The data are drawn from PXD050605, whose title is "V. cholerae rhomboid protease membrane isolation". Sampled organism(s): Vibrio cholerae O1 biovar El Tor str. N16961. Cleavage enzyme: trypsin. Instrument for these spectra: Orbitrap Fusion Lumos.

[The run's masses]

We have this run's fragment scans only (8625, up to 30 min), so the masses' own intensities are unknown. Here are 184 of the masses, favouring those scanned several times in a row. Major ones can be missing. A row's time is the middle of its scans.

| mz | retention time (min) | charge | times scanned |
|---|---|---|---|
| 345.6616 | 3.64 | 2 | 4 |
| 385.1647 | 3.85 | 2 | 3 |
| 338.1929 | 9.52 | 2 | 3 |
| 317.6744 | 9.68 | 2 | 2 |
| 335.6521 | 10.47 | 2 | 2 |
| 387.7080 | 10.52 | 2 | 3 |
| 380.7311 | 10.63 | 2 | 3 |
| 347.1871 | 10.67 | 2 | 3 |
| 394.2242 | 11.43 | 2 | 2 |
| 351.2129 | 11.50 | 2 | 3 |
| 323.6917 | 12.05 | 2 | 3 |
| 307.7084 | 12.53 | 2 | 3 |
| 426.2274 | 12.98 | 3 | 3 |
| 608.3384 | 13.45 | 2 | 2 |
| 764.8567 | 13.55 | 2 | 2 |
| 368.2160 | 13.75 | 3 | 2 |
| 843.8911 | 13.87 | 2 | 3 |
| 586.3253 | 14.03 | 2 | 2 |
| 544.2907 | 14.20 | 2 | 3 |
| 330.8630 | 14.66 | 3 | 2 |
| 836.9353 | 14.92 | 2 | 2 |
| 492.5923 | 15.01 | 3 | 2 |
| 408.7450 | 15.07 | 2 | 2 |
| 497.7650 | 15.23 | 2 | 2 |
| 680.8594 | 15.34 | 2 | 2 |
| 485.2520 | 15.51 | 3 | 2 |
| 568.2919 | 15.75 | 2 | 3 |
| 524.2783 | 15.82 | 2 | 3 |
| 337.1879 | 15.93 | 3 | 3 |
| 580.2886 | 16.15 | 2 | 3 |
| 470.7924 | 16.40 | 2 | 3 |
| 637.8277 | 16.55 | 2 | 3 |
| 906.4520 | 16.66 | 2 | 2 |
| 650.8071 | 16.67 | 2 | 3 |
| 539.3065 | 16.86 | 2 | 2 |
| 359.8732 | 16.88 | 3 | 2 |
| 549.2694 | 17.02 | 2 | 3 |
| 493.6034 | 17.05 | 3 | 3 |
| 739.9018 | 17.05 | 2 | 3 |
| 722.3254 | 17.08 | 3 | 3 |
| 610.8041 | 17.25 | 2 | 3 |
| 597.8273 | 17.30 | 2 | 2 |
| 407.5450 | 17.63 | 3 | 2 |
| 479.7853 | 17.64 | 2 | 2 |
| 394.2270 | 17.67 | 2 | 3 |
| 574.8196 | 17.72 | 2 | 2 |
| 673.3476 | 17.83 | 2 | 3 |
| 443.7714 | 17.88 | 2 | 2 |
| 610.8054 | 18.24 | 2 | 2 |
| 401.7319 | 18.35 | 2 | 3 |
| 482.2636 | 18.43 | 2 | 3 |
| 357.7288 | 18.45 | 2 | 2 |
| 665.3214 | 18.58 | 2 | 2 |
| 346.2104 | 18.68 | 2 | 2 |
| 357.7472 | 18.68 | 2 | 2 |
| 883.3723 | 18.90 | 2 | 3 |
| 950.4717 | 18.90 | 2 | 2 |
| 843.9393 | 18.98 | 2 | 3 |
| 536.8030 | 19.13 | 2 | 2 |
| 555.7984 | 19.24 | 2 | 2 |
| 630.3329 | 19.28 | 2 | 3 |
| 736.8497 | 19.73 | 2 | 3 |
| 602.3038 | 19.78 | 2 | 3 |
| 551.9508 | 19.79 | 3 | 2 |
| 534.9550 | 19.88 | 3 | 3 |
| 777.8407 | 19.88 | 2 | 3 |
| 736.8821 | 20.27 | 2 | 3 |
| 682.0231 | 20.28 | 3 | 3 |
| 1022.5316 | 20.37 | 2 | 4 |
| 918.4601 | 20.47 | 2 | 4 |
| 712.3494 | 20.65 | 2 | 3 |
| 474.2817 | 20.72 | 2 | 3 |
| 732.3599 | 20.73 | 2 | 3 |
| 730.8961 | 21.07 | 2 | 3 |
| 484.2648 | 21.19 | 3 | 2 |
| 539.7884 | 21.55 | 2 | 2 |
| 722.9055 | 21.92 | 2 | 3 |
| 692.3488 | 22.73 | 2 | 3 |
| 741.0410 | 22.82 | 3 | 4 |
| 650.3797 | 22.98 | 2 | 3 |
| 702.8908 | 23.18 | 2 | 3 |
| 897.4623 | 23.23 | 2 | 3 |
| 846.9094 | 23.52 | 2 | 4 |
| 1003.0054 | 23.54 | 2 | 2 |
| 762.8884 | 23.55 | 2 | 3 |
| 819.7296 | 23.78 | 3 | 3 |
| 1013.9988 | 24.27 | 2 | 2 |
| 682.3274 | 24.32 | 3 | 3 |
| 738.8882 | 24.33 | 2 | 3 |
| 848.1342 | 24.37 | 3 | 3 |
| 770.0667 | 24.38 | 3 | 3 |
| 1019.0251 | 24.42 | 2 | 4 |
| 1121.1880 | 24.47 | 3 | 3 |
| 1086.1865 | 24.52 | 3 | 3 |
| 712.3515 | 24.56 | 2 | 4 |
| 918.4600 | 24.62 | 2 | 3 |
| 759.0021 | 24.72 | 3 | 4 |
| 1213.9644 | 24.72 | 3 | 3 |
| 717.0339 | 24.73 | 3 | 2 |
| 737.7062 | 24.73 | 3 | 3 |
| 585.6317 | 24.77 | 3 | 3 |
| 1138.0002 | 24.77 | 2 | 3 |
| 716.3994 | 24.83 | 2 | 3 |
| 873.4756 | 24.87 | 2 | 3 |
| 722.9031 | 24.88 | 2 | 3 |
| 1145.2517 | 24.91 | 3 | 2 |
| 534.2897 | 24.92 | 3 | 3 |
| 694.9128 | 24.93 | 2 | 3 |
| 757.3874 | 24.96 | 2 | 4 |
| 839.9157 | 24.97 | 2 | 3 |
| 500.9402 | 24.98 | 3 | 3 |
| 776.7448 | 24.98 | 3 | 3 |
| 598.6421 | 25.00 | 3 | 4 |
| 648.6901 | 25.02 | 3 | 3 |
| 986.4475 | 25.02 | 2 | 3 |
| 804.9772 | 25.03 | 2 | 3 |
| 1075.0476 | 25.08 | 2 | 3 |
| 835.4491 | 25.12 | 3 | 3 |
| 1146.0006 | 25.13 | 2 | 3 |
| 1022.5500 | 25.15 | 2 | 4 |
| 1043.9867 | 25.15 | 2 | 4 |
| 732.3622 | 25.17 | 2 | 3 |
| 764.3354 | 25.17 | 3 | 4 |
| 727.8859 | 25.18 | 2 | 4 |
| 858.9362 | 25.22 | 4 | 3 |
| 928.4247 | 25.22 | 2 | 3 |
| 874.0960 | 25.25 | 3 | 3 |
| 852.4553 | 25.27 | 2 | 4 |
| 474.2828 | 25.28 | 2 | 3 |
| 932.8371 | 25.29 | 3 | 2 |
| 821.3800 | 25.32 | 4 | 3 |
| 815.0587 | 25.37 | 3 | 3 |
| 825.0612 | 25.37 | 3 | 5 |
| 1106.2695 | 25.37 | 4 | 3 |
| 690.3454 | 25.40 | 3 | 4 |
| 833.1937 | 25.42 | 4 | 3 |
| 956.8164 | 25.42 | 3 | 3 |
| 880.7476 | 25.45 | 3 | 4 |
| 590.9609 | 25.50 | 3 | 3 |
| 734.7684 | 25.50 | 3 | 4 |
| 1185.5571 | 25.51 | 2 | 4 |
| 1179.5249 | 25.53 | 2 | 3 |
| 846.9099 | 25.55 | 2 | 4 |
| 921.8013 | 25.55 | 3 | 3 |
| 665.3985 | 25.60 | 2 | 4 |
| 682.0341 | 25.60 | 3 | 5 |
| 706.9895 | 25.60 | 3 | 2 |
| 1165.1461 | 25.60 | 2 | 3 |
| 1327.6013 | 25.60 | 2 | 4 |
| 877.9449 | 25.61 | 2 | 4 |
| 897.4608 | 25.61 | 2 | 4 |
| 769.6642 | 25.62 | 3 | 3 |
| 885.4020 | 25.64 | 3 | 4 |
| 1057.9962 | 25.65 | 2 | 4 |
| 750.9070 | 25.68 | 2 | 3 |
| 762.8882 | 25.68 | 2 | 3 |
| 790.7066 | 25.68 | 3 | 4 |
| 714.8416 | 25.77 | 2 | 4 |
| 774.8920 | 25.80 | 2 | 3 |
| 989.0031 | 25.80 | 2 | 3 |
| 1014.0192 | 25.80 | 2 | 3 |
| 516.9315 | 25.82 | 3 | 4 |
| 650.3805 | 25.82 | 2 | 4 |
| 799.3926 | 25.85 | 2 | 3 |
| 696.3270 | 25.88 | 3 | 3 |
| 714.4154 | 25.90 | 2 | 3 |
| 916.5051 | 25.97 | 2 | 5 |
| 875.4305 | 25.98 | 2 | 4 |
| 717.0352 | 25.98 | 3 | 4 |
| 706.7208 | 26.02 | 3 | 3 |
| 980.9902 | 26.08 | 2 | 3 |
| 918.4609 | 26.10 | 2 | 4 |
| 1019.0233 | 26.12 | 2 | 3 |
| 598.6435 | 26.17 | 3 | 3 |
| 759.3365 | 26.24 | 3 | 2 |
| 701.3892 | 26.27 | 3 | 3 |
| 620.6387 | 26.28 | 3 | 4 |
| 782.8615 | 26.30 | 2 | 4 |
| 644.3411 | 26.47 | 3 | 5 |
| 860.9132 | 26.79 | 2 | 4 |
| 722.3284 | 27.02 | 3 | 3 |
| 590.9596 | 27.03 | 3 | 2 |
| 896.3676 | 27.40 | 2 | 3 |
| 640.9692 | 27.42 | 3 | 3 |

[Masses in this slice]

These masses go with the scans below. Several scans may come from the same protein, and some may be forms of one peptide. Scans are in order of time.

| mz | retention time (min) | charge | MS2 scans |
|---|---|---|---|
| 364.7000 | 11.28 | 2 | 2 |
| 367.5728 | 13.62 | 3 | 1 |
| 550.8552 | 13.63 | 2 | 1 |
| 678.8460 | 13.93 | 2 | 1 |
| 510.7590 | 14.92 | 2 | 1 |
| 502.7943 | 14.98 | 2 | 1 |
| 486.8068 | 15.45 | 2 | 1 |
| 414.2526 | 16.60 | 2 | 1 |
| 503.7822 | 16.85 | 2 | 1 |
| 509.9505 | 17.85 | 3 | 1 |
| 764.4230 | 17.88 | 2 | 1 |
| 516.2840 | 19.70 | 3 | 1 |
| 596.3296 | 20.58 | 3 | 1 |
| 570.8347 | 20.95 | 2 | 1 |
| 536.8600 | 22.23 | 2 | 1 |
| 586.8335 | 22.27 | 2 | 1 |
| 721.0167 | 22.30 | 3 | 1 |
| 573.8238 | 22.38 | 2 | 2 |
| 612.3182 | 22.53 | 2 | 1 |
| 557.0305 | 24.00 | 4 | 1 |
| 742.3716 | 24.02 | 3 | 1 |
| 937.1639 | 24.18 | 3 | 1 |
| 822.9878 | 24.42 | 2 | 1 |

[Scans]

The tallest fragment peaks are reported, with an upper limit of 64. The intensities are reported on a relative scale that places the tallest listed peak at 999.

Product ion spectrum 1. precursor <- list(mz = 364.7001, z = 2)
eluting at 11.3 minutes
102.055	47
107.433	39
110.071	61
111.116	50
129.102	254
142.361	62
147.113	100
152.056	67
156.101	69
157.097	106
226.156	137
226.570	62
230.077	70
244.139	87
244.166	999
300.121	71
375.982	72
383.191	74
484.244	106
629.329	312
Peaks accounted for:
ion	m/z
y1 +K	147.113
y2 +P	244.166
y6	629.329
b2 +VG	157.097
y2-H2O	226.156
a2	129.102
int(ND)	230.077
First choice: VGVNDPK (confidence 98%)
Source protein: XRE family transcriptional regulator (D6U24_19400, A0A2V4NBK4)

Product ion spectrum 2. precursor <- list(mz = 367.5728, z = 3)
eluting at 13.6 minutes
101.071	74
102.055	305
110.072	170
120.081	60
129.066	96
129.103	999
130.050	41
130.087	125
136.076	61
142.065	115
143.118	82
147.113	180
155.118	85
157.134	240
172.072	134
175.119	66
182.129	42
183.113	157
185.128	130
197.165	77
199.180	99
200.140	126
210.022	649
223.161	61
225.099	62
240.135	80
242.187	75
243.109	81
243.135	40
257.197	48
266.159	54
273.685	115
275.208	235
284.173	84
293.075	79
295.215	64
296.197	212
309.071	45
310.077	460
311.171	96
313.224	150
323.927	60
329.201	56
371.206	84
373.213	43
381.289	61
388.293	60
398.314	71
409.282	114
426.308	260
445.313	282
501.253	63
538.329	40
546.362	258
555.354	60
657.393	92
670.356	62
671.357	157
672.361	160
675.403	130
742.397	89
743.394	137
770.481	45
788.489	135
Peaks accounted for:
ion	m/z
y1 +K	147.113
y2 +K	275.208
y3 +L	388.293
y4 +G	445.313
y4++	223.161
y5 +T	546.362
y5++	273.685
y6 +E	675.403
y7 +L	788.489
b2 +KA	200.140
b3 +L	313.224
b4 +L	426.308
b5 +E	555.354
y1-H2O	129.103
y1-NH3	130.087
y2-H2O	257.197
y6-H2O	657.393
y6-H2O++	329.201
y7-H2O	770.481
b2-H2O	182.129
b2-NH3	183.113
b3-H2O	295.215
b3-NH3	296.197
b4-NH3	409.282
b5-NH3	538.329
a4	398.314
imm. E	102.055
First choice: KALLETGLKK (confidence 99%)
Source protein: Accessory colonization factor AcfA (VC_0844, H9L4S5)

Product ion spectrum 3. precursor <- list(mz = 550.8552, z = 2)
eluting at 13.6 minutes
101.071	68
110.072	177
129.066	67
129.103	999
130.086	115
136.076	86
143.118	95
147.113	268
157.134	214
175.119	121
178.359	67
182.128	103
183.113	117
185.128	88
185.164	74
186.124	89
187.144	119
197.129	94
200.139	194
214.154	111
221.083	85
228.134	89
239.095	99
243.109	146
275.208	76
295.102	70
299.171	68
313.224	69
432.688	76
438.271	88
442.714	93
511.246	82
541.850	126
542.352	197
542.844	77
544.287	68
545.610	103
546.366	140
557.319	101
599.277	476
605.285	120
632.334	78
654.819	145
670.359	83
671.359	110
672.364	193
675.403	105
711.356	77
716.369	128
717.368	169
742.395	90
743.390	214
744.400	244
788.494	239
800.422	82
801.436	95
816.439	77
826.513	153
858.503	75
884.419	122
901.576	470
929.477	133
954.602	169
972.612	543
The same neutral mass as scan 2, in a different charge state and at about the same time. Recurring here: scan 2's b2, b3, y1, y2, y5, y6 and y7.
Peaks accounted for:
ion	m/z
y1 +K	147.113
y2 +K	275.208
y5 +TGL	546.366
y6 +E	675.403
y7 +L	788.494
y8 +L	901.576
y9 +A	972.612
b2 +KA	200.139
b3 +L	313.224
b8	826.513
b9 +K	954.602
y1-H2O	129.103
y1-NH3	130.086
b2-H2O	182.128
b2-NH3	183.113
precursor-H2O++	541.850
precursor-NH3++	542.352
First choice: KALLETGLKK (confidence 99%)
Source protein: Accessory colonization factor AcfA (VC_0844, H9L4S5)

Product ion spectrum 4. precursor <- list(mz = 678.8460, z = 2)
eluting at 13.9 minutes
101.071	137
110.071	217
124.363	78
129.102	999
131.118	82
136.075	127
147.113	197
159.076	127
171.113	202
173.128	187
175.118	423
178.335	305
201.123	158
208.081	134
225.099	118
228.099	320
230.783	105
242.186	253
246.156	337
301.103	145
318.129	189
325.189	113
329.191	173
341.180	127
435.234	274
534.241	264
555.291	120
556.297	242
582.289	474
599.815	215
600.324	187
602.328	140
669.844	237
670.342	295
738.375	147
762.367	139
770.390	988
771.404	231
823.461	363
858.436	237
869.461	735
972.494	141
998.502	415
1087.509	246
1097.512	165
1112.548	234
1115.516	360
Peaks accounted for:
ion	m/z
y1 +R	175.118
y5	602.328
y7 +QQ	858.436
y8 +N	972.494
y9 +D	1087.509
b2 +VA	171.113
a3	242.186
precursor-H2O++	669.844
precursor-NH3++	670.342
imm. Q	101.071
First choice: VAVDNQQAELNR (confidence 99%)
Source protein: NirV (VC_A1077, Q9KKM6)

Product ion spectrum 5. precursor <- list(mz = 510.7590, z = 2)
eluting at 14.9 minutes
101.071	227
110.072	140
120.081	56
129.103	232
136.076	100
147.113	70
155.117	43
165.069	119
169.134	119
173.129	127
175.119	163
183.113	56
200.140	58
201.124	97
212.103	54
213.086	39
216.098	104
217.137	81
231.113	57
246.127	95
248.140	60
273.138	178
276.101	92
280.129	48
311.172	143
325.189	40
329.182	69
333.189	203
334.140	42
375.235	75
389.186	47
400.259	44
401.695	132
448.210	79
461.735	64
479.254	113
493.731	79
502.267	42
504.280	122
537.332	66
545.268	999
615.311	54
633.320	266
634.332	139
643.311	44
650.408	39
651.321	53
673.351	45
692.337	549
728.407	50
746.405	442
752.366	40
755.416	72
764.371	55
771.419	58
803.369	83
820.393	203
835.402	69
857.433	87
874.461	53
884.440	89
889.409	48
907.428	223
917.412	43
Peaks accounted for:
ion	m/z
y1 +R	175.119
y3 +SA	333.189
y5 +PD	545.268
y5++	273.138
y6 +F	692.337
y7 +Q	820.393
y8 +S	907.428
b2 +LS	201.124
b3 +Q	329.182
y4-NH3++	216.098
y7-NH3	803.369
y7-H2O++	401.695
y8-H2O	889.409
b2-H2O	183.113
b3-H2O	311.172
a2	173.129
int(PD)	213.086
imm. Q	101.071
imm. F	120.081
First choice: LSQFPDSAR (confidence 99%)
Source protein: Uncharacterized protein (VC_1492, Q9KRZ1)

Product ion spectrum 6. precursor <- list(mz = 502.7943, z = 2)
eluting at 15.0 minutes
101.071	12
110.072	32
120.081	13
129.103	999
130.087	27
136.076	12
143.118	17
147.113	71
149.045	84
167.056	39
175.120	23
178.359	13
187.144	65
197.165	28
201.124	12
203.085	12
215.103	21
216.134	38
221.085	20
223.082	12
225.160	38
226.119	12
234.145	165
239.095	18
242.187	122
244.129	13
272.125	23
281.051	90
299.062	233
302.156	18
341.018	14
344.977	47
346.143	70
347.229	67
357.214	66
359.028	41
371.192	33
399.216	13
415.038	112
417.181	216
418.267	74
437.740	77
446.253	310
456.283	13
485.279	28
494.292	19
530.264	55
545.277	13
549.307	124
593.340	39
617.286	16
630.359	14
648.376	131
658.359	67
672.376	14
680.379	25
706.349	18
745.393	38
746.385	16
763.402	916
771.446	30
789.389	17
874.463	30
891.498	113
Peaks accounted for:
ion	m/z
y1 +K	147.113
y2 +S	234.145
y3 +I	347.229
y4 +A	418.267
y5 +M	549.307
y6 +V	648.376
y7 +D	763.402
y8 +K	891.498
y8++	446.253
b2 +LK	242.187
b3 +D	357.214
b4 +V	456.283
b6 +MA	658.359
b7 +I	771.446
y1-H2O	129.103
y1-NH3	130.087
y2-H2O	216.134
y4-NH3++	201.124
y6-H2O	630.359
y7-H2O	745.393
y8-NH3	874.463
y8-NH3++	437.740
b2-NH3	225.160
int(MA)	203.085
int(DV)	215.103
int(KD)	244.129
int(VMA)	302.156
int(DVM)	346.143
int(DVMA)	417.181
First choice: LKDVMAISK (confidence 99%)
Source protein: XRE family transcriptional regulator (D6U24_19400, A0A2V4NBK4)

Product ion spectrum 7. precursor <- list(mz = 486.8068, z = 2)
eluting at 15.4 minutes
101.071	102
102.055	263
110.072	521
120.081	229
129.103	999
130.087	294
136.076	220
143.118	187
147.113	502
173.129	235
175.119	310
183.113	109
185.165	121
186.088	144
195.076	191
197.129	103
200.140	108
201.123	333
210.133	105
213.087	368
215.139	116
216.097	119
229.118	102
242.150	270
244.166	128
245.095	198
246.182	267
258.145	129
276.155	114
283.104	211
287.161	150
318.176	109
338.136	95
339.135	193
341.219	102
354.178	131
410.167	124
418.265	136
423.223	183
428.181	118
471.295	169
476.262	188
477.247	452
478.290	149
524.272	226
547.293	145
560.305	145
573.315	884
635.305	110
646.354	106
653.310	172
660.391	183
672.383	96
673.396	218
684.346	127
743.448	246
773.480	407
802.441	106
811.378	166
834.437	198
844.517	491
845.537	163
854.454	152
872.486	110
Against scan 3, the neutral mass is about 128.10 Da lighter. The peaks in common include scan 3's b2 and y1. Shifted by that mass: scan 3's y5 to 418.265 (y4 here), y7 to 660.391 (y6 here), y8 to 773.480 (y7 here), y9 to 844.517 (y8 here).
Peaks accounted for:
ion	m/z
y1 +K	147.113
y4 +TGL	418.265
y6 +LE	660.391
y7 +L	773.480
y8 +A	844.517
b2 +KA	200.140
y1-H2O	129.103
y1-NH3	130.087
y4-NH3++	201.123
b2-NH3	183.113
precursor-NH3++	478.290
imm. E	102.055
First choice: KALLETGLK (confidence 99%)
Source protein: Accessory colonization factor AcfA (VC_0844, H9L4S5)

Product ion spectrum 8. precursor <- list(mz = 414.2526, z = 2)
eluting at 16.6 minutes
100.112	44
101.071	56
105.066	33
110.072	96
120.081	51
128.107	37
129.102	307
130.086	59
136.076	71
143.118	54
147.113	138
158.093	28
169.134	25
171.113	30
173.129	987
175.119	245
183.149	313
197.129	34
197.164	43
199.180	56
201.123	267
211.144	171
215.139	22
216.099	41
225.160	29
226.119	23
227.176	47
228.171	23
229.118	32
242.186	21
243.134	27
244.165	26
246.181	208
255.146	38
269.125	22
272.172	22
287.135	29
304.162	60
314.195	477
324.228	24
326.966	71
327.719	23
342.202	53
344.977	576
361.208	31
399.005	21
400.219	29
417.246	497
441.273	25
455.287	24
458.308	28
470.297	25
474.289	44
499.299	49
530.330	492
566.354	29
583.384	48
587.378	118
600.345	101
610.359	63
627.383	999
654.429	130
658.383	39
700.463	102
Peaks accounted for:
ion	m/z
y1 +R	175.119
y2 +E	304.162
y3 +I	417.246
y4 +L	530.330
y5 +P	627.383
y5++	314.195
b2 +TV	201.123
y1-NH3	158.093
y2-NH3	287.135
y3-NH3	400.219
y5-NH3	610.359
a2	173.129
int(VP-CO)	169.134
int(PL-CO)	183.149
int(VP)	197.129
int(LI-CO)	199.180
int(PL)	211.144
int(IE-CO)	215.139
int(LI)	227.176
int(IE)	243.134
int(PLI)	324.228
First choice: TVPLIER (confidence 99%)
Source protein: Polyphosphate kinase (ppk, Q9KU07)
Apparently also in the isolation window: KLLLDVK (2+), giving y1 147.113, b2 242.186, y2 246.181, y3 361.208, y4 474.289, b5 583.384, y5 587.378, y6 700.463

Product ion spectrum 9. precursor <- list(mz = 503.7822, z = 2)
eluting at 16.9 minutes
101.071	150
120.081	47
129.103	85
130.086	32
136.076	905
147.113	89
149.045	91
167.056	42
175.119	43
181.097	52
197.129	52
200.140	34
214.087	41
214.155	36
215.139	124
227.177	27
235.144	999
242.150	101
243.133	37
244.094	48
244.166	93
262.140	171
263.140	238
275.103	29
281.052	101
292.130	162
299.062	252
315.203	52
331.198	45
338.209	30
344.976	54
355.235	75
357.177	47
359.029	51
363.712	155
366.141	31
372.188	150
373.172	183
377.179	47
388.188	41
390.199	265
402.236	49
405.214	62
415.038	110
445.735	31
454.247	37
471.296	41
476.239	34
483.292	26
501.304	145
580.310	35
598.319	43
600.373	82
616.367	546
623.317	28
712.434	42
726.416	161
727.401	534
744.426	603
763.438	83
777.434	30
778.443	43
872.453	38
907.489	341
Peaks accounted for:
ion	m/z
y1 +K	147.113
y2 +D	262.140
y3 +Q	390.199
y5 +LI	616.367
y6 +Q	744.426
y7 +Y	907.489
y7++	454.247
b2 +VY	263.140
y1-H2O	129.103
y1-NH3	130.086
y3-H2O	372.188
y3-NH3	373.172
y6-H2O	726.416
y6-H2O++	363.712
y7-NH3++	445.735
a2	235.144
int(QL-CO)	214.155
int(LI)	227.177
int(QL)	242.150
int(QD)	244.094
int(YQ)	292.130
int(QLI)	355.235
int(IQD)	357.177
int(YQL)	405.214
int(QLIQ)	483.292
imm. Q	101.071
imm. Y	136.076
First choice: VYQLIQDK (confidence 99%)
Source protein: Uncharacterized protein (VC_1492, Q9KRZ1)

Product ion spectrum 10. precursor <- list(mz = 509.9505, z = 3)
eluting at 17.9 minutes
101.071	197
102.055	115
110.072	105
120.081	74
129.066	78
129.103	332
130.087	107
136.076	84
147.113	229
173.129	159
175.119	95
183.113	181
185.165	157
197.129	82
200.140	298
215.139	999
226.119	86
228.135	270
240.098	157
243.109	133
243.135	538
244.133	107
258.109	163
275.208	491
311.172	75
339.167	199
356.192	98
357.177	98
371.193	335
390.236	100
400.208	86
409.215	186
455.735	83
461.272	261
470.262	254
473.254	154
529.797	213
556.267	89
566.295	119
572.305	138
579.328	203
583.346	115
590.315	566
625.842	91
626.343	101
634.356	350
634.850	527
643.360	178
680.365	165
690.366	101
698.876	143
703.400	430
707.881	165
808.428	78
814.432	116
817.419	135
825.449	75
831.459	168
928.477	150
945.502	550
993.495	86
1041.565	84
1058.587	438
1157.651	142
Peaks accounted for:
ion	m/z
y1 +K	147.113
y2 +K	275.208
y3 +D	390.236
y4 +A	461.272
y5 +E	590.315
y6 +L	703.400
y7 +Q	831.459
y8 +N	945.502
y8++	473.254
y9 +I	1058.587
y9++	529.797
y10 +V	1157.651
y10++	579.328
y11++ +Q	643.360
y12++ +E	707.881
b2 +LE	243.135
b3 +Q	371.193
b4 +V	470.262
b5 +I	583.346
b7 +NQ	825.449
y1-H2O	129.103
y1-NH3	130.087
y5-H2O	572.305
y7-NH3	814.432
y8-NH3	928.477
y9-NH3	1041.565
y11-H2O++	634.356
y11-NH3++	634.850
y12-H2O++	698.876
b6-NH3	680.365
b7-NH3	808.428
a2	215.139
int(QV-CO)	200.140
int(QV)	228.135
int(EQ-H2O)	240.098
int(NQ)	243.109
int(EQ)	258.109
int(EQV-H2O)	339.167
int(INQ)	356.192
int(EQV)	357.177
imm. Q	101.071
imm. E	102.055
First choice: LEQVINQLEADKK (confidence 99%)
Source protein: Uncharacterized protein (VC_1492, Q9KRZ1)

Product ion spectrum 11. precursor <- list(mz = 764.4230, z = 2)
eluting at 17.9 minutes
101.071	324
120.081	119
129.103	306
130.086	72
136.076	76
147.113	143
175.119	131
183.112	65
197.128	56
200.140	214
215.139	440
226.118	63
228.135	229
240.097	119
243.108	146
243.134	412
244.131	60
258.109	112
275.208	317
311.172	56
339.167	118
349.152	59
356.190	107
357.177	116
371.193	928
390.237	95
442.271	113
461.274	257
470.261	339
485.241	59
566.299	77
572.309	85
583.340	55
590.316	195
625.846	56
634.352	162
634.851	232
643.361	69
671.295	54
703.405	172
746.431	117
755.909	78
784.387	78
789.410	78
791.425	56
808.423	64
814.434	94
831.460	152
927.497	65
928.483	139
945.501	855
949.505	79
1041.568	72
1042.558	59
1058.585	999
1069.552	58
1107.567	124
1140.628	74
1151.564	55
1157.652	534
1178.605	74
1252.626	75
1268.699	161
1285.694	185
The same neutral mass as scan 10, at another charge and at about the same time. Shared peaks include that scan's y4, y5, y6, y7, y8, y9, y10 and y11++.
Peaks accounted for:
ion	m/z
y1 +K	147.113
y2 +K	275.208
y3 +D	390.237
y4 +A	461.274
y5 +E	590.316
y6 +L	703.405
y7 +Q	831.460
y8 +N	945.501
y9 +I	1058.585
y10 +V	1157.652
y11++ +Q	643.361
b2 +LE	243.134
b3 +Q	371.193
b4 +V	470.261
b5 +I	583.340
y1-H2O	129.103
y1-NH3	130.086
y5-H2O	572.309
y7-NH3	814.434
y8-H2O	927.497
y8-NH3	928.483
y9-NH3	1041.568
y10-NH3	1140.628
y11-NH3	1268.699
y11-H2O++	634.352
y11-NH3++	634.851
b7-NH3	808.423
a2	215.139
precursor-NH3++	755.909
int(QV-CO)	200.140
int(QV)	228.135
int(EQ-H2O)	240.097
int(NQ)	243.108
int(DK)	244.131
int(EQ)	258.109
int(EQV-H2O)	339.167
int(EQV)	357.177
imm. Q	101.071
First choice: LEQVINQLEADKK (confidence 99%)
Source protein: Uncharacterized protein (VC_1492, Q9KRZ1)

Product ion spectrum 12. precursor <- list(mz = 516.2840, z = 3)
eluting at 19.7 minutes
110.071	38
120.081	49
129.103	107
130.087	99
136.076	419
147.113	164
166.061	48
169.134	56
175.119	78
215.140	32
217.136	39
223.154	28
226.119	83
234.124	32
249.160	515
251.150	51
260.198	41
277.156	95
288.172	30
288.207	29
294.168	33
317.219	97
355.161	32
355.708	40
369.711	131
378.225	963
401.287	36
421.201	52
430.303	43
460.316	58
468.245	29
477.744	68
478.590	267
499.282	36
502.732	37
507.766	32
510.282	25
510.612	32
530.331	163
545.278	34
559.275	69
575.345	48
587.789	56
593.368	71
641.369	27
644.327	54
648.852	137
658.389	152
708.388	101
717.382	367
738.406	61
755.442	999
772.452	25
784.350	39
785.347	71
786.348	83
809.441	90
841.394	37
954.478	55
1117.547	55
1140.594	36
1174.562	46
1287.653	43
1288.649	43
Peaks accounted for:
ion	m/z
y1 +K	147.113
y2 +I	260.198
y3 +G	317.219
y4 +I	430.303
y5 +Y	593.368
y6 +D	708.388
y7 +T	809.441
y10 +PAY	1140.594
y11++ +R	648.852
y12++ +H	717.382
y12+++	478.590
b2 +IH	251.150
b5 +RPA	575.345
b5++	288.172
b6 +Y	738.406
b6++	369.711
b8 +TD	954.478
b8++	477.744
b9 +Y	1117.547
b9++	559.275
b11 +IG	1287.653
b11++	644.327
y1-H2O	129.103
y1-NH3	130.087
a2	223.154
precursor-H2O+++	510.282
precursor-NH3+++	510.612
imm. H	110.071
imm. Y	136.076
b11 M+1	1288.649
First choice: IHRPAYTDYIGIK (confidence 99%)
Source protein: Uncharacterized protein (VC_1492, Q9KRZ1)
Apparently also in the isolation window: YLPQEIIR (2+), giving y1 175.119, b2 277.156, y3 401.287, y4 530.331, y5 658.389, y6 755.442

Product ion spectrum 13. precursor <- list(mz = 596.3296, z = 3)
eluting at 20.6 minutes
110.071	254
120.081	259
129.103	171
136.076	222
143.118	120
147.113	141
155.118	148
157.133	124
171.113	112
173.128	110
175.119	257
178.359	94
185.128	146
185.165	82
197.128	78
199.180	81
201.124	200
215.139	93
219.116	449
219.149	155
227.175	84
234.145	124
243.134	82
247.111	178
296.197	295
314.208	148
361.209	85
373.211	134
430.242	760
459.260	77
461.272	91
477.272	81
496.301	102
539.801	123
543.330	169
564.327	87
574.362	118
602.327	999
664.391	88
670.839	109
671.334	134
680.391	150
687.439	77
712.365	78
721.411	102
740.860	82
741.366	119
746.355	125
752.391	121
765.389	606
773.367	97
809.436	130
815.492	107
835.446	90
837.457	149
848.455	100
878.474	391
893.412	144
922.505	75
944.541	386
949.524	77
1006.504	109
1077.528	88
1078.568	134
Peaks accounted for:
ion	m/z
y1 +R	175.119
y4 +HIA	496.301
y6 +PA	664.391
y7 +G	721.411
y7++	361.209
y8 +N	835.446
y14++	752.391
y16++ +GL	837.457
b2 +LG	171.113
a2	143.118
imm. H	110.071
First choice: LGLASHLM(+15.99)LNGPAHIAR (confidence 90%)
Source protein: Uncharacterized protein (VC_1492, Q9KRZ1)

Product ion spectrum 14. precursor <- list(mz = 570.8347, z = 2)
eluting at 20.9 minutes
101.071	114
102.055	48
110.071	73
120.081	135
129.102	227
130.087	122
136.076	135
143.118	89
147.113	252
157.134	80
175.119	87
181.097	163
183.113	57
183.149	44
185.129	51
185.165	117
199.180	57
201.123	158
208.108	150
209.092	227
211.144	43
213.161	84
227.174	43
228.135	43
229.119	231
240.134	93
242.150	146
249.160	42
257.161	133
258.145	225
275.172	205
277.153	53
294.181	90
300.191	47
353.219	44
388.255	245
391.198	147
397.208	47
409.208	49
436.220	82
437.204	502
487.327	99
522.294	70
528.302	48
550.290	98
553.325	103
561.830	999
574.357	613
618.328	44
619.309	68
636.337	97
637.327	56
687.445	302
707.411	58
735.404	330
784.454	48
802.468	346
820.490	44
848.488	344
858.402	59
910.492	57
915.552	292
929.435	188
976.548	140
Peaks accounted for:
ion	m/z
y1 +K	147.113
y2 +Q	275.172
y3 +L	388.255
y4 +V	487.327
y5 +S	574.357
y6 +I	687.445
y7 +D	802.468
y8 +L	915.552
y1-H2O	129.102
y1-NH3	130.087
y2-H2O	257.161
y2-NH3	258.145
y7-H2O	784.454
b2-H2O	208.108
b2-NH3	209.092
b4-H2O	436.220
b4-NH3	437.204
b5-NH3	550.290
b6-H2O	636.337
b7-H2O	735.404
b8-H2O	848.488
b9-H2O	976.548
a1	101.071
precursor-H2O++	561.830
int(IS-H2O)	183.113
int(PL-CO)	183.149
int(VL-CO)	185.165
int(IS)	201.123
int(PL)	211.144
int(VL)	213.161
int(LD)	229.119
int(LQ)	242.150
int(ISV)	300.191
First choice: QPLDISVLQK (confidence 99%)
Source protein: Type II secretion system protein C (epsC, P45777)

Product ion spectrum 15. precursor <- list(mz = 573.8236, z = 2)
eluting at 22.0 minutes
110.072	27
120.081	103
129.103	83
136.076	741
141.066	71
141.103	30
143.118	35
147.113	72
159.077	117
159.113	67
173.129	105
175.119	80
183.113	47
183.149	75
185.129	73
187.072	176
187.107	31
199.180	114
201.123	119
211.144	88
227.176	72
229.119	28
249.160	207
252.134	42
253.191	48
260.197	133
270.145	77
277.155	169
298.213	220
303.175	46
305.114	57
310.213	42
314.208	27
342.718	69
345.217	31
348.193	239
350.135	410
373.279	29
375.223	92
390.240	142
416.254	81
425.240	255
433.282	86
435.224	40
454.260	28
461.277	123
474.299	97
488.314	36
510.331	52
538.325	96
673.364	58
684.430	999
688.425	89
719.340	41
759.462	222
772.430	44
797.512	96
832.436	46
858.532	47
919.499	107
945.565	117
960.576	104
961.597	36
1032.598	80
Peaks accounted for:
ion	m/z
y1 +K	147.113
y2 +L	260.197
y3 +D	375.223
y6 +PIV	684.430
y6++	342.718
y7 +I	797.512
y8 +Y	960.576
b2 +GE	187.072
b3 +Y	350.135
b7	772.430
y1-H2O	129.103
a2	159.077
int(IP-CO)	183.149
int(DL-CO)	201.123
int(IP)	211.144
int(DL)	229.119
int(YI-CO)	249.160
int(YI)	277.155
int(PIV)	310.213
int(PIVD)	425.240
int(PIVDL)	538.325
imm. Y	136.076
First choice: GEYIPIVDLK (confidence 99%)
Source protein: Chemotaxis protein CheW (VC_A1093, Q9KKL1)

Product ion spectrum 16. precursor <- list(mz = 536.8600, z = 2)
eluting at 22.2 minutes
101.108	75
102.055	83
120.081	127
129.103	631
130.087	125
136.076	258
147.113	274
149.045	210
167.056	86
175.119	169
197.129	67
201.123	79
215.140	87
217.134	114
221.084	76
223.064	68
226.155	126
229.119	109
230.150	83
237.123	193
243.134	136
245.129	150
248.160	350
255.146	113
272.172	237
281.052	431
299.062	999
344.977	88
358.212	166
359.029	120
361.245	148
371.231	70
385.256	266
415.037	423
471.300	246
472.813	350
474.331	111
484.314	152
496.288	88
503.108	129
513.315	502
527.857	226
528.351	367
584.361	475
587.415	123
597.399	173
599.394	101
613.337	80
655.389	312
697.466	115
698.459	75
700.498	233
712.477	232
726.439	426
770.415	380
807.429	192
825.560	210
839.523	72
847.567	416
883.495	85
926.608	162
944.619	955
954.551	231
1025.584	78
Peaks accounted for:
ion	m/z
y1 +K	147.113
y2 +T	248.160
y3 +L	361.245
y4 +I	474.331
y5 +L	587.415
y6 +L	700.498
y7 +F	847.567
y8 +P	944.619
y8++	472.813
b2 +KP	226.155
b5 +FLL	599.394
b6 +I	712.477
b7 +L	825.560
b8 +T	926.608
y1-H2O	129.103
y1-NH3	130.087
y2-H2O	230.150
a1	101.108
precursor-H2O++	527.857
precursor-NH3++	528.351
int(PFL)	358.212
int(PFLL)	471.300
int(PFLLIL)	697.466
imm. F	120.081
First choice: KPFLLILTK (confidence 99%)
Source protein: Uncharacterized protein (VC_1492, Q9KRZ1)

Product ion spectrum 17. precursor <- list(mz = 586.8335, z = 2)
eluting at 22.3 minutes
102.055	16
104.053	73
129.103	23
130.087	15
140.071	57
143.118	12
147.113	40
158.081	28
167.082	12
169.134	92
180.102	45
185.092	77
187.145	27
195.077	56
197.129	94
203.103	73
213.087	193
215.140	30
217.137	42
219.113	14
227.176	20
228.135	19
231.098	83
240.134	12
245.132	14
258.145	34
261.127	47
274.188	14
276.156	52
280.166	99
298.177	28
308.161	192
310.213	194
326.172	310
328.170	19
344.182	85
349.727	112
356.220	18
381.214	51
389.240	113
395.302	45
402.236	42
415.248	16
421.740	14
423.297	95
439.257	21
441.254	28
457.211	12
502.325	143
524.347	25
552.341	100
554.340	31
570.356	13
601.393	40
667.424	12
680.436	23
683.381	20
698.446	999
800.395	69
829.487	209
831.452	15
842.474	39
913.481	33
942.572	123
Peaks accounted for:
ion	m/z
y1 +K	147.113
y2 +E	276.156
y3 +L	389.240
y4 +L	502.325
y5 +V	601.393
y6 +P	698.446
y6++	349.727
y7 +M	829.487
y7++	415.248
y8 +L	942.572
b2 +ET	231.098
b3 +L	344.182
y1-H2O	129.103
y1-NH3	130.087
y2-H2O	258.145
y6-H2O	680.436
b2-H2O	213.087
b3-H2O	326.172
b4-H2O	457.211
a1	102.055
a2	203.103
int(PV-CO)	169.134
int(TL-CO)	187.145
int(PV)	197.129
int(TL)	215.140
int(LM-CO)	217.137
int(LL)	227.176
int(LM)	245.132
int(PVL)	310.213
int(MPV)	328.170
int(LLE)	356.220
int(PVLL)	423.297
int(LMPV)	441.254
int(PVLLE)	552.341
imm. M	104.053
First choice: ETLMPVLLEK (confidence 99%)
Source protein: Uncharacterized protein (VC_1492, Q9KRZ1)

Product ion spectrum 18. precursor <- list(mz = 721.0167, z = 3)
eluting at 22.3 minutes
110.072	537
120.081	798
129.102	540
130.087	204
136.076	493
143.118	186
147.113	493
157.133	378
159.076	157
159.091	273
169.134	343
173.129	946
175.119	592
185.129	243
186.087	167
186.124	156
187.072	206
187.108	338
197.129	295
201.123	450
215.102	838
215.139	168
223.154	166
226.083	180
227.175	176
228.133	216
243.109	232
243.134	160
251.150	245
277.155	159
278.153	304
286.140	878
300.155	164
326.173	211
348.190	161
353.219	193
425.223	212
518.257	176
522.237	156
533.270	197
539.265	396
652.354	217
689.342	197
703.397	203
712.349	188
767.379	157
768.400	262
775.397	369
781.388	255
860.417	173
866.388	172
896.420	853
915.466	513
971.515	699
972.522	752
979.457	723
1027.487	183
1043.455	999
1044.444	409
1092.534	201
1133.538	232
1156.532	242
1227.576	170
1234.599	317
Peaks accounted for:
ion	m/z
y1 +R	175.119
y4 +EVD	518.257
y6 +HI	768.400
y7 +F	915.466
y9 +SM	1133.538
y10 +T	1234.599
b2 +SI	201.123
a2	173.129
imm. H	110.072
imm. F	120.081
First choice: SINQGEGQLTSMFHIEVDR (confidence 90%)
Source protein: Uncharacterized protein (VC_1492, Q9KRZ1)

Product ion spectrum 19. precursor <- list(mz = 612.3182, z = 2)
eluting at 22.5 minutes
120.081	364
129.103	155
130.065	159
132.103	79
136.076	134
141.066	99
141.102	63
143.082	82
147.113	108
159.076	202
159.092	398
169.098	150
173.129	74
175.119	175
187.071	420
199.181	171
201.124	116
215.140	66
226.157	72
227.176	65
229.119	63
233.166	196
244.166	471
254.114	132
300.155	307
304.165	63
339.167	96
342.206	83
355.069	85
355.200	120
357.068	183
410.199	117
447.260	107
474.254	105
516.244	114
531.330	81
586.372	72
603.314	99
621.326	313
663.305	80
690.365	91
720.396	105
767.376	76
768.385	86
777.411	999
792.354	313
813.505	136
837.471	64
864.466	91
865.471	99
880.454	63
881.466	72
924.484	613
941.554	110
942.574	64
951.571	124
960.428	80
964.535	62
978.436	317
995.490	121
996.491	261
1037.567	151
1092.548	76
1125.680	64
Peaks accounted for:
ion	m/z
y1 +K	147.113
y2 +P	244.166
y4 +TE	474.254
y5 +F	621.326
y6 +V	720.396
y7 +G	777.411
y8 +F	924.484
y9 +L	1037.567
b2 +GE	187.071
b3 +L	300.155
b6 +FGV	603.314
y1-H2O	129.103
y2-H2O	226.157
y3-H2O	355.200
a2	159.076
int(FGV)	304.165
imm. F	120.081
First choice: GELFGVFTEPK (confidence 99%)
Source protein: Type II secretion system protein C (epsC, P45777)

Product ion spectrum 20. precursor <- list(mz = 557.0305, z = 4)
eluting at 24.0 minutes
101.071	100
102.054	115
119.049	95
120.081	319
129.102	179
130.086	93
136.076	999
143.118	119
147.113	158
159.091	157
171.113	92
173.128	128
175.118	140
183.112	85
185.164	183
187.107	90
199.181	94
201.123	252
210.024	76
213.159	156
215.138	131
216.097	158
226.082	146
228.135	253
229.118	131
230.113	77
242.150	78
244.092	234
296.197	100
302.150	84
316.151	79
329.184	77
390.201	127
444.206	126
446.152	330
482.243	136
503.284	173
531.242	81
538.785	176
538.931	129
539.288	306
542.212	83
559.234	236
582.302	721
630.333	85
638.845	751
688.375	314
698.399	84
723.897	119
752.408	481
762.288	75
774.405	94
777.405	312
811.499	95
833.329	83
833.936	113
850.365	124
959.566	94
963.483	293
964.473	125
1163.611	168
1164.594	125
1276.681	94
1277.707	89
Peaks accounted for:
ion	m/z
y1 +K	147.113
y3 +NE	390.201
y4 +I	503.284
y6 +HH	777.405
y7 +W	963.483
y7++	482.243
y8++ +L	538.785
y9 +S	1163.611
y9++	582.302
y10 +L	1276.681
y10++	638.845
y11++ +V	688.375
y12++ +A	723.897
y13++ +G	752.408
y14++ +Y	833.936
b2 +NE	244.092
b4 +SD	446.152
b5 +L	559.234
b8 +YGA	850.365
y1-H2O	129.102
y1-NH3	130.086
y10-NH3++	630.333
b2-H2O	226.082
b5-NH3	542.212
b7-NH3	762.288
b8-NH3	833.329
a2	216.097
a5	531.242
int(AV-CO)	143.118
int(AV)	171.113
int(LS-CO)	173.128
int(LS-H2O)	183.112
int(VL-CO)	185.164
int(LS)	201.123
int(VL)	213.159
int(IN)	228.135
int(DL)	229.118
int(SDL)	316.151
imm. E	102.054
imm. Y	136.076
imm. W	159.091
First choice: NESDLYGAVLSLWHHINEK (confidence 99%)
Source protein: Uncharacterized protein (VC_1492, Q9KRZ1)

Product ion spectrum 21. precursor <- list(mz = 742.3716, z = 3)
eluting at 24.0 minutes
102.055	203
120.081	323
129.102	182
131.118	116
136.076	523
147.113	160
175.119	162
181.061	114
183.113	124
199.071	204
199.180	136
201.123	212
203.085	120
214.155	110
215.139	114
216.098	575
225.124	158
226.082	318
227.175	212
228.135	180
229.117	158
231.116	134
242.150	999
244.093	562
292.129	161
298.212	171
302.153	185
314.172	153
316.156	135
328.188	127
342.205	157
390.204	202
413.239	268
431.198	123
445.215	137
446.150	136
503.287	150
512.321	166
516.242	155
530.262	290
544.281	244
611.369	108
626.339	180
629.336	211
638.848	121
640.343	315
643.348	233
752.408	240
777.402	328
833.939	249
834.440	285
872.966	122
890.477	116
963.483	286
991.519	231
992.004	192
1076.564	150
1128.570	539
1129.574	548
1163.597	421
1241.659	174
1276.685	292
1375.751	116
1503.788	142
Same neutral mass as scan 20, at another charge and at about the same time. Shared peaks include scan 20's y4, y6, y7, y9, y10, y10++, y13++ and y14++.
Peaks accounted for:
ion	m/z
y1 +K	147.113
y3 +NE	390.204
y4 +I	503.287
y5 +H	640.343
y6 +H	777.402
y7 +W	963.483
y8 +L	1076.564
y9 +S	1163.597
y10 +L	1276.685
y10++	638.848
y11 +V	1375.751
y13 +GA	1503.788
y13++	752.408
y14++ +Y	833.939
y15++ +L	890.477
y17++ +SD	991.519
b2 +NE	244.093
b4 +SD	446.150
y1-H2O	129.102
b2-H2O	226.082
a2	216.098
int(LS-H2O)	183.113
int(LS)	201.123
int(IN)	228.135
int(DL)	229.117
int(YGA)	292.129
imm. E	102.055
imm. Y	136.076
y14++ M+1	834.440
First choice: NESDLYGAVLSLWHHINEK (confidence 99%)
Source protein: Uncharacterized protein (VC_1492, Q9KRZ1)

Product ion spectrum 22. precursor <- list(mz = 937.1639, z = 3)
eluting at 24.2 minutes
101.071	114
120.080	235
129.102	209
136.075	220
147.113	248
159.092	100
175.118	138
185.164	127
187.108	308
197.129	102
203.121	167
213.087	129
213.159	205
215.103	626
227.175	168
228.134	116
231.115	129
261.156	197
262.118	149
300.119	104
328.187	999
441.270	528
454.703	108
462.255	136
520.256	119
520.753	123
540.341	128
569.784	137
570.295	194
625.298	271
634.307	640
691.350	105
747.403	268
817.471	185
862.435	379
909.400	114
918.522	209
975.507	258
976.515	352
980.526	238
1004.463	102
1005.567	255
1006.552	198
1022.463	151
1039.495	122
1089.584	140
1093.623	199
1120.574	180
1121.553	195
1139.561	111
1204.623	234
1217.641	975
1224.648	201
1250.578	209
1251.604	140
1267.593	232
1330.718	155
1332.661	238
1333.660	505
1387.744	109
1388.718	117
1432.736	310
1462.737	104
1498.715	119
Peaks accounted for:
ion	m/z
y1 +K	147.113
y4 +DSI	462.255
y8	918.522
y9 +S	1005.567
y10 +D	1120.574
y11 +P	1217.641
y12 +L	1330.718
b9	1039.495
b9++	520.256
b10++ +V	569.784
b11 +E	1267.593
b11++	634.307
y1-H2O	129.102
b8-NH3	909.400
b8-H2O++	454.703
b9-NH3	1022.463
b10-NH3	1121.553
b11-NH3	1250.578
b11-H2O++	625.298
b13-NH3	1462.737
a1	101.071
int(PDS)	300.119
int(LVD)	328.187
int(VEIV)	441.270
imm. F	120.080
imm. W	159.092
b9++ M+1	520.753
First choice: QGWQSTHTIVEIVLPDSPFLVDSIK (confidence 90%)
Source protein: Uncharacterized protein (VC_1492, Q9KRZ1)

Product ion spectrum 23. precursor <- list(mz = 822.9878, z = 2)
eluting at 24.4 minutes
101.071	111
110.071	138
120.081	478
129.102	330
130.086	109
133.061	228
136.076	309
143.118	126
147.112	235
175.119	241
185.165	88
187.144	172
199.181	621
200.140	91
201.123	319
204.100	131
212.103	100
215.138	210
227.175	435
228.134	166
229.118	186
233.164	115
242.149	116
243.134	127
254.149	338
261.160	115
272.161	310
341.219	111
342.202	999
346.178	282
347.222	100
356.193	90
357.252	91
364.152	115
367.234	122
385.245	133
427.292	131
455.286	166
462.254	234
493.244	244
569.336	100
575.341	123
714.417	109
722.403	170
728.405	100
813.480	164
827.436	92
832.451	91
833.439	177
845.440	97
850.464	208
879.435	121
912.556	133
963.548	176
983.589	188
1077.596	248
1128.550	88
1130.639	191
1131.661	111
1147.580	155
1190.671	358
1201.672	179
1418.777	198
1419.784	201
Peaks accounted for:
ion	m/z
y1 +K	147.112
y4 +DTV	462.254
y5 +I	575.341
y6 +F	722.403
y7 +Q	850.464
y8 +I	963.548
y9 +N	1077.596
y10 +L	1190.671
y12 +DI	1418.777
b2 +II	227.175
b3 +D	342.202
b4 +I	455.286
y1-H2O	129.102
y1-NH3	130.086
y7-H2O	832.451
y7-NH3	833.439
a2	199.181
a4	427.292
int(LN-CO)	200.140
int(TV)	201.123
int(LN)	228.134
int(ID)	229.118
int(FI-CO)	233.164
int(IQ)	242.149
int(FI)	261.160
int(ILN)	341.219
int(NIQ)	356.193
imm. Q	101.071
imm. F	120.081
y12 M+1	1419.784
First choice: IIDILNIQFIDTVK (confidence 90%)
Source protein: Polyphosphate kinase (ppk, Q9KU07)

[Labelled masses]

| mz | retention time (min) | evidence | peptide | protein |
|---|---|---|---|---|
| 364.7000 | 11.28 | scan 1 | VGVNDPK | XRE family transcriptional regulator (A0A2V4NBK4) |
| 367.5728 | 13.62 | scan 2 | KALLETGLKK | Accessory colonization factor AcfA (H9L4S5) |
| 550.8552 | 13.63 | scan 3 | KALLETGLKK | Accessory colonization factor AcfA (H9L4S5) |
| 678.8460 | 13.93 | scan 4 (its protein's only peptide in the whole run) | VAVDNQQAELNR | NirV (Q9KKM6) (rests on one peptide) |
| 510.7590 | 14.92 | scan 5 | LSQFPDSAR | Uncharacterized protein (Q9KRZ1) |
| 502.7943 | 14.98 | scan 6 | LKDVMAISK | XRE family transcriptional regulator (A0A2V4NBK4) |
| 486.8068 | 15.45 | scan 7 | KALLETGLK | Accessory colonization factor AcfA (H9L4S5) |
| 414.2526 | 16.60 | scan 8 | TVPLIER | ppk |
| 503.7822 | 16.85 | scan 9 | VYQLIQDK | Uncharacterized protein (Q9KRZ1) |
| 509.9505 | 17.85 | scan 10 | LEQVINQLEADKK | Uncharacterized protein (Q9KRZ1) |
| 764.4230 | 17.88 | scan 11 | LEQVINQLEADKK | Uncharacterized protein (Q9KRZ1) |
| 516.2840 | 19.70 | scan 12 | IHRPAYTDYIGIK | Uncharacterized protein (Q9KRZ1) |
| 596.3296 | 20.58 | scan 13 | LGLASHLM(+15.99)LNGPAHIAR | Uncharacterized protein (Q9KRZ1) |
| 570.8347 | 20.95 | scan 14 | QPLDISVLQK | epsC |
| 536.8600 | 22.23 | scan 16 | KPFLLILTK | Uncharacterized protein (Q9KRZ1) |
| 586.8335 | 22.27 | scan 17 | ETLMPVLLEK | Uncharacterized protein (Q9KRZ1) |
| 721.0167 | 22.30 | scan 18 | SINQGEGQLTSMFHIEVDR | Uncharacterized protein (Q9KRZ1) |
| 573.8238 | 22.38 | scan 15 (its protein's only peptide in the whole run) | GEYIPIVDLK | Chemotaxis protein CheW (Q9KKL1) (rests on one peptide) |
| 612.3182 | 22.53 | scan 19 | GELFGVFTEPK | epsC |
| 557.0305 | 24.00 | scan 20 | NESDLYGAVLSLWHHINEK | Uncharacterized protein (Q9KRZ1) |
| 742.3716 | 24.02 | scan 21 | NESDLYGAVLSLWHHINEK | Uncharacterized protein (Q9KRZ1) |
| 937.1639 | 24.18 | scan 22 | QGWQSTHTIVEIVLPDSPFLVDSIK | Uncharacterized protein (Q9KRZ1) |
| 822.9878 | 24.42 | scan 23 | IIDILNIQFIDTVK | ppk |

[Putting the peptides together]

- Scans 1 and 6: 2 peptides of XRE family transcriptional regulator (D6U24_19400, A0A2V4NBK4). These scans cover residues 51-59 and 109-115 of its 188 residues.
- Scans 2, 3 and 7: 2 peptides of Accessory colonization factor AcfA (VC_0844, H9L4S5). These scans cover residues 160-169 of its 215 residues.
- Scans 5, 9, 10, 11, 12, 13, 16, 17, 18, 20, 21 and 22: 10 peptides of Uncharacterized protein (VC_1492, Q9KRZ1). These scans cover residues 5-22, 51-69, 86-110, 116-132, 140-158, 193-205, 270-278, 283-291 and 298-310 of its 1613 residues.
- Scans 8 and 23: 2 peptides of Polyphosphate kinase (ppk, Q9KU07). These scans cover residues 29-35 and 635-648 of its 701 residues.
- Scans 14 and 19: 2 peptides of Type II secretion system protein C (epsC, P45777). These scans cover residues 72-92 of its 305 residues.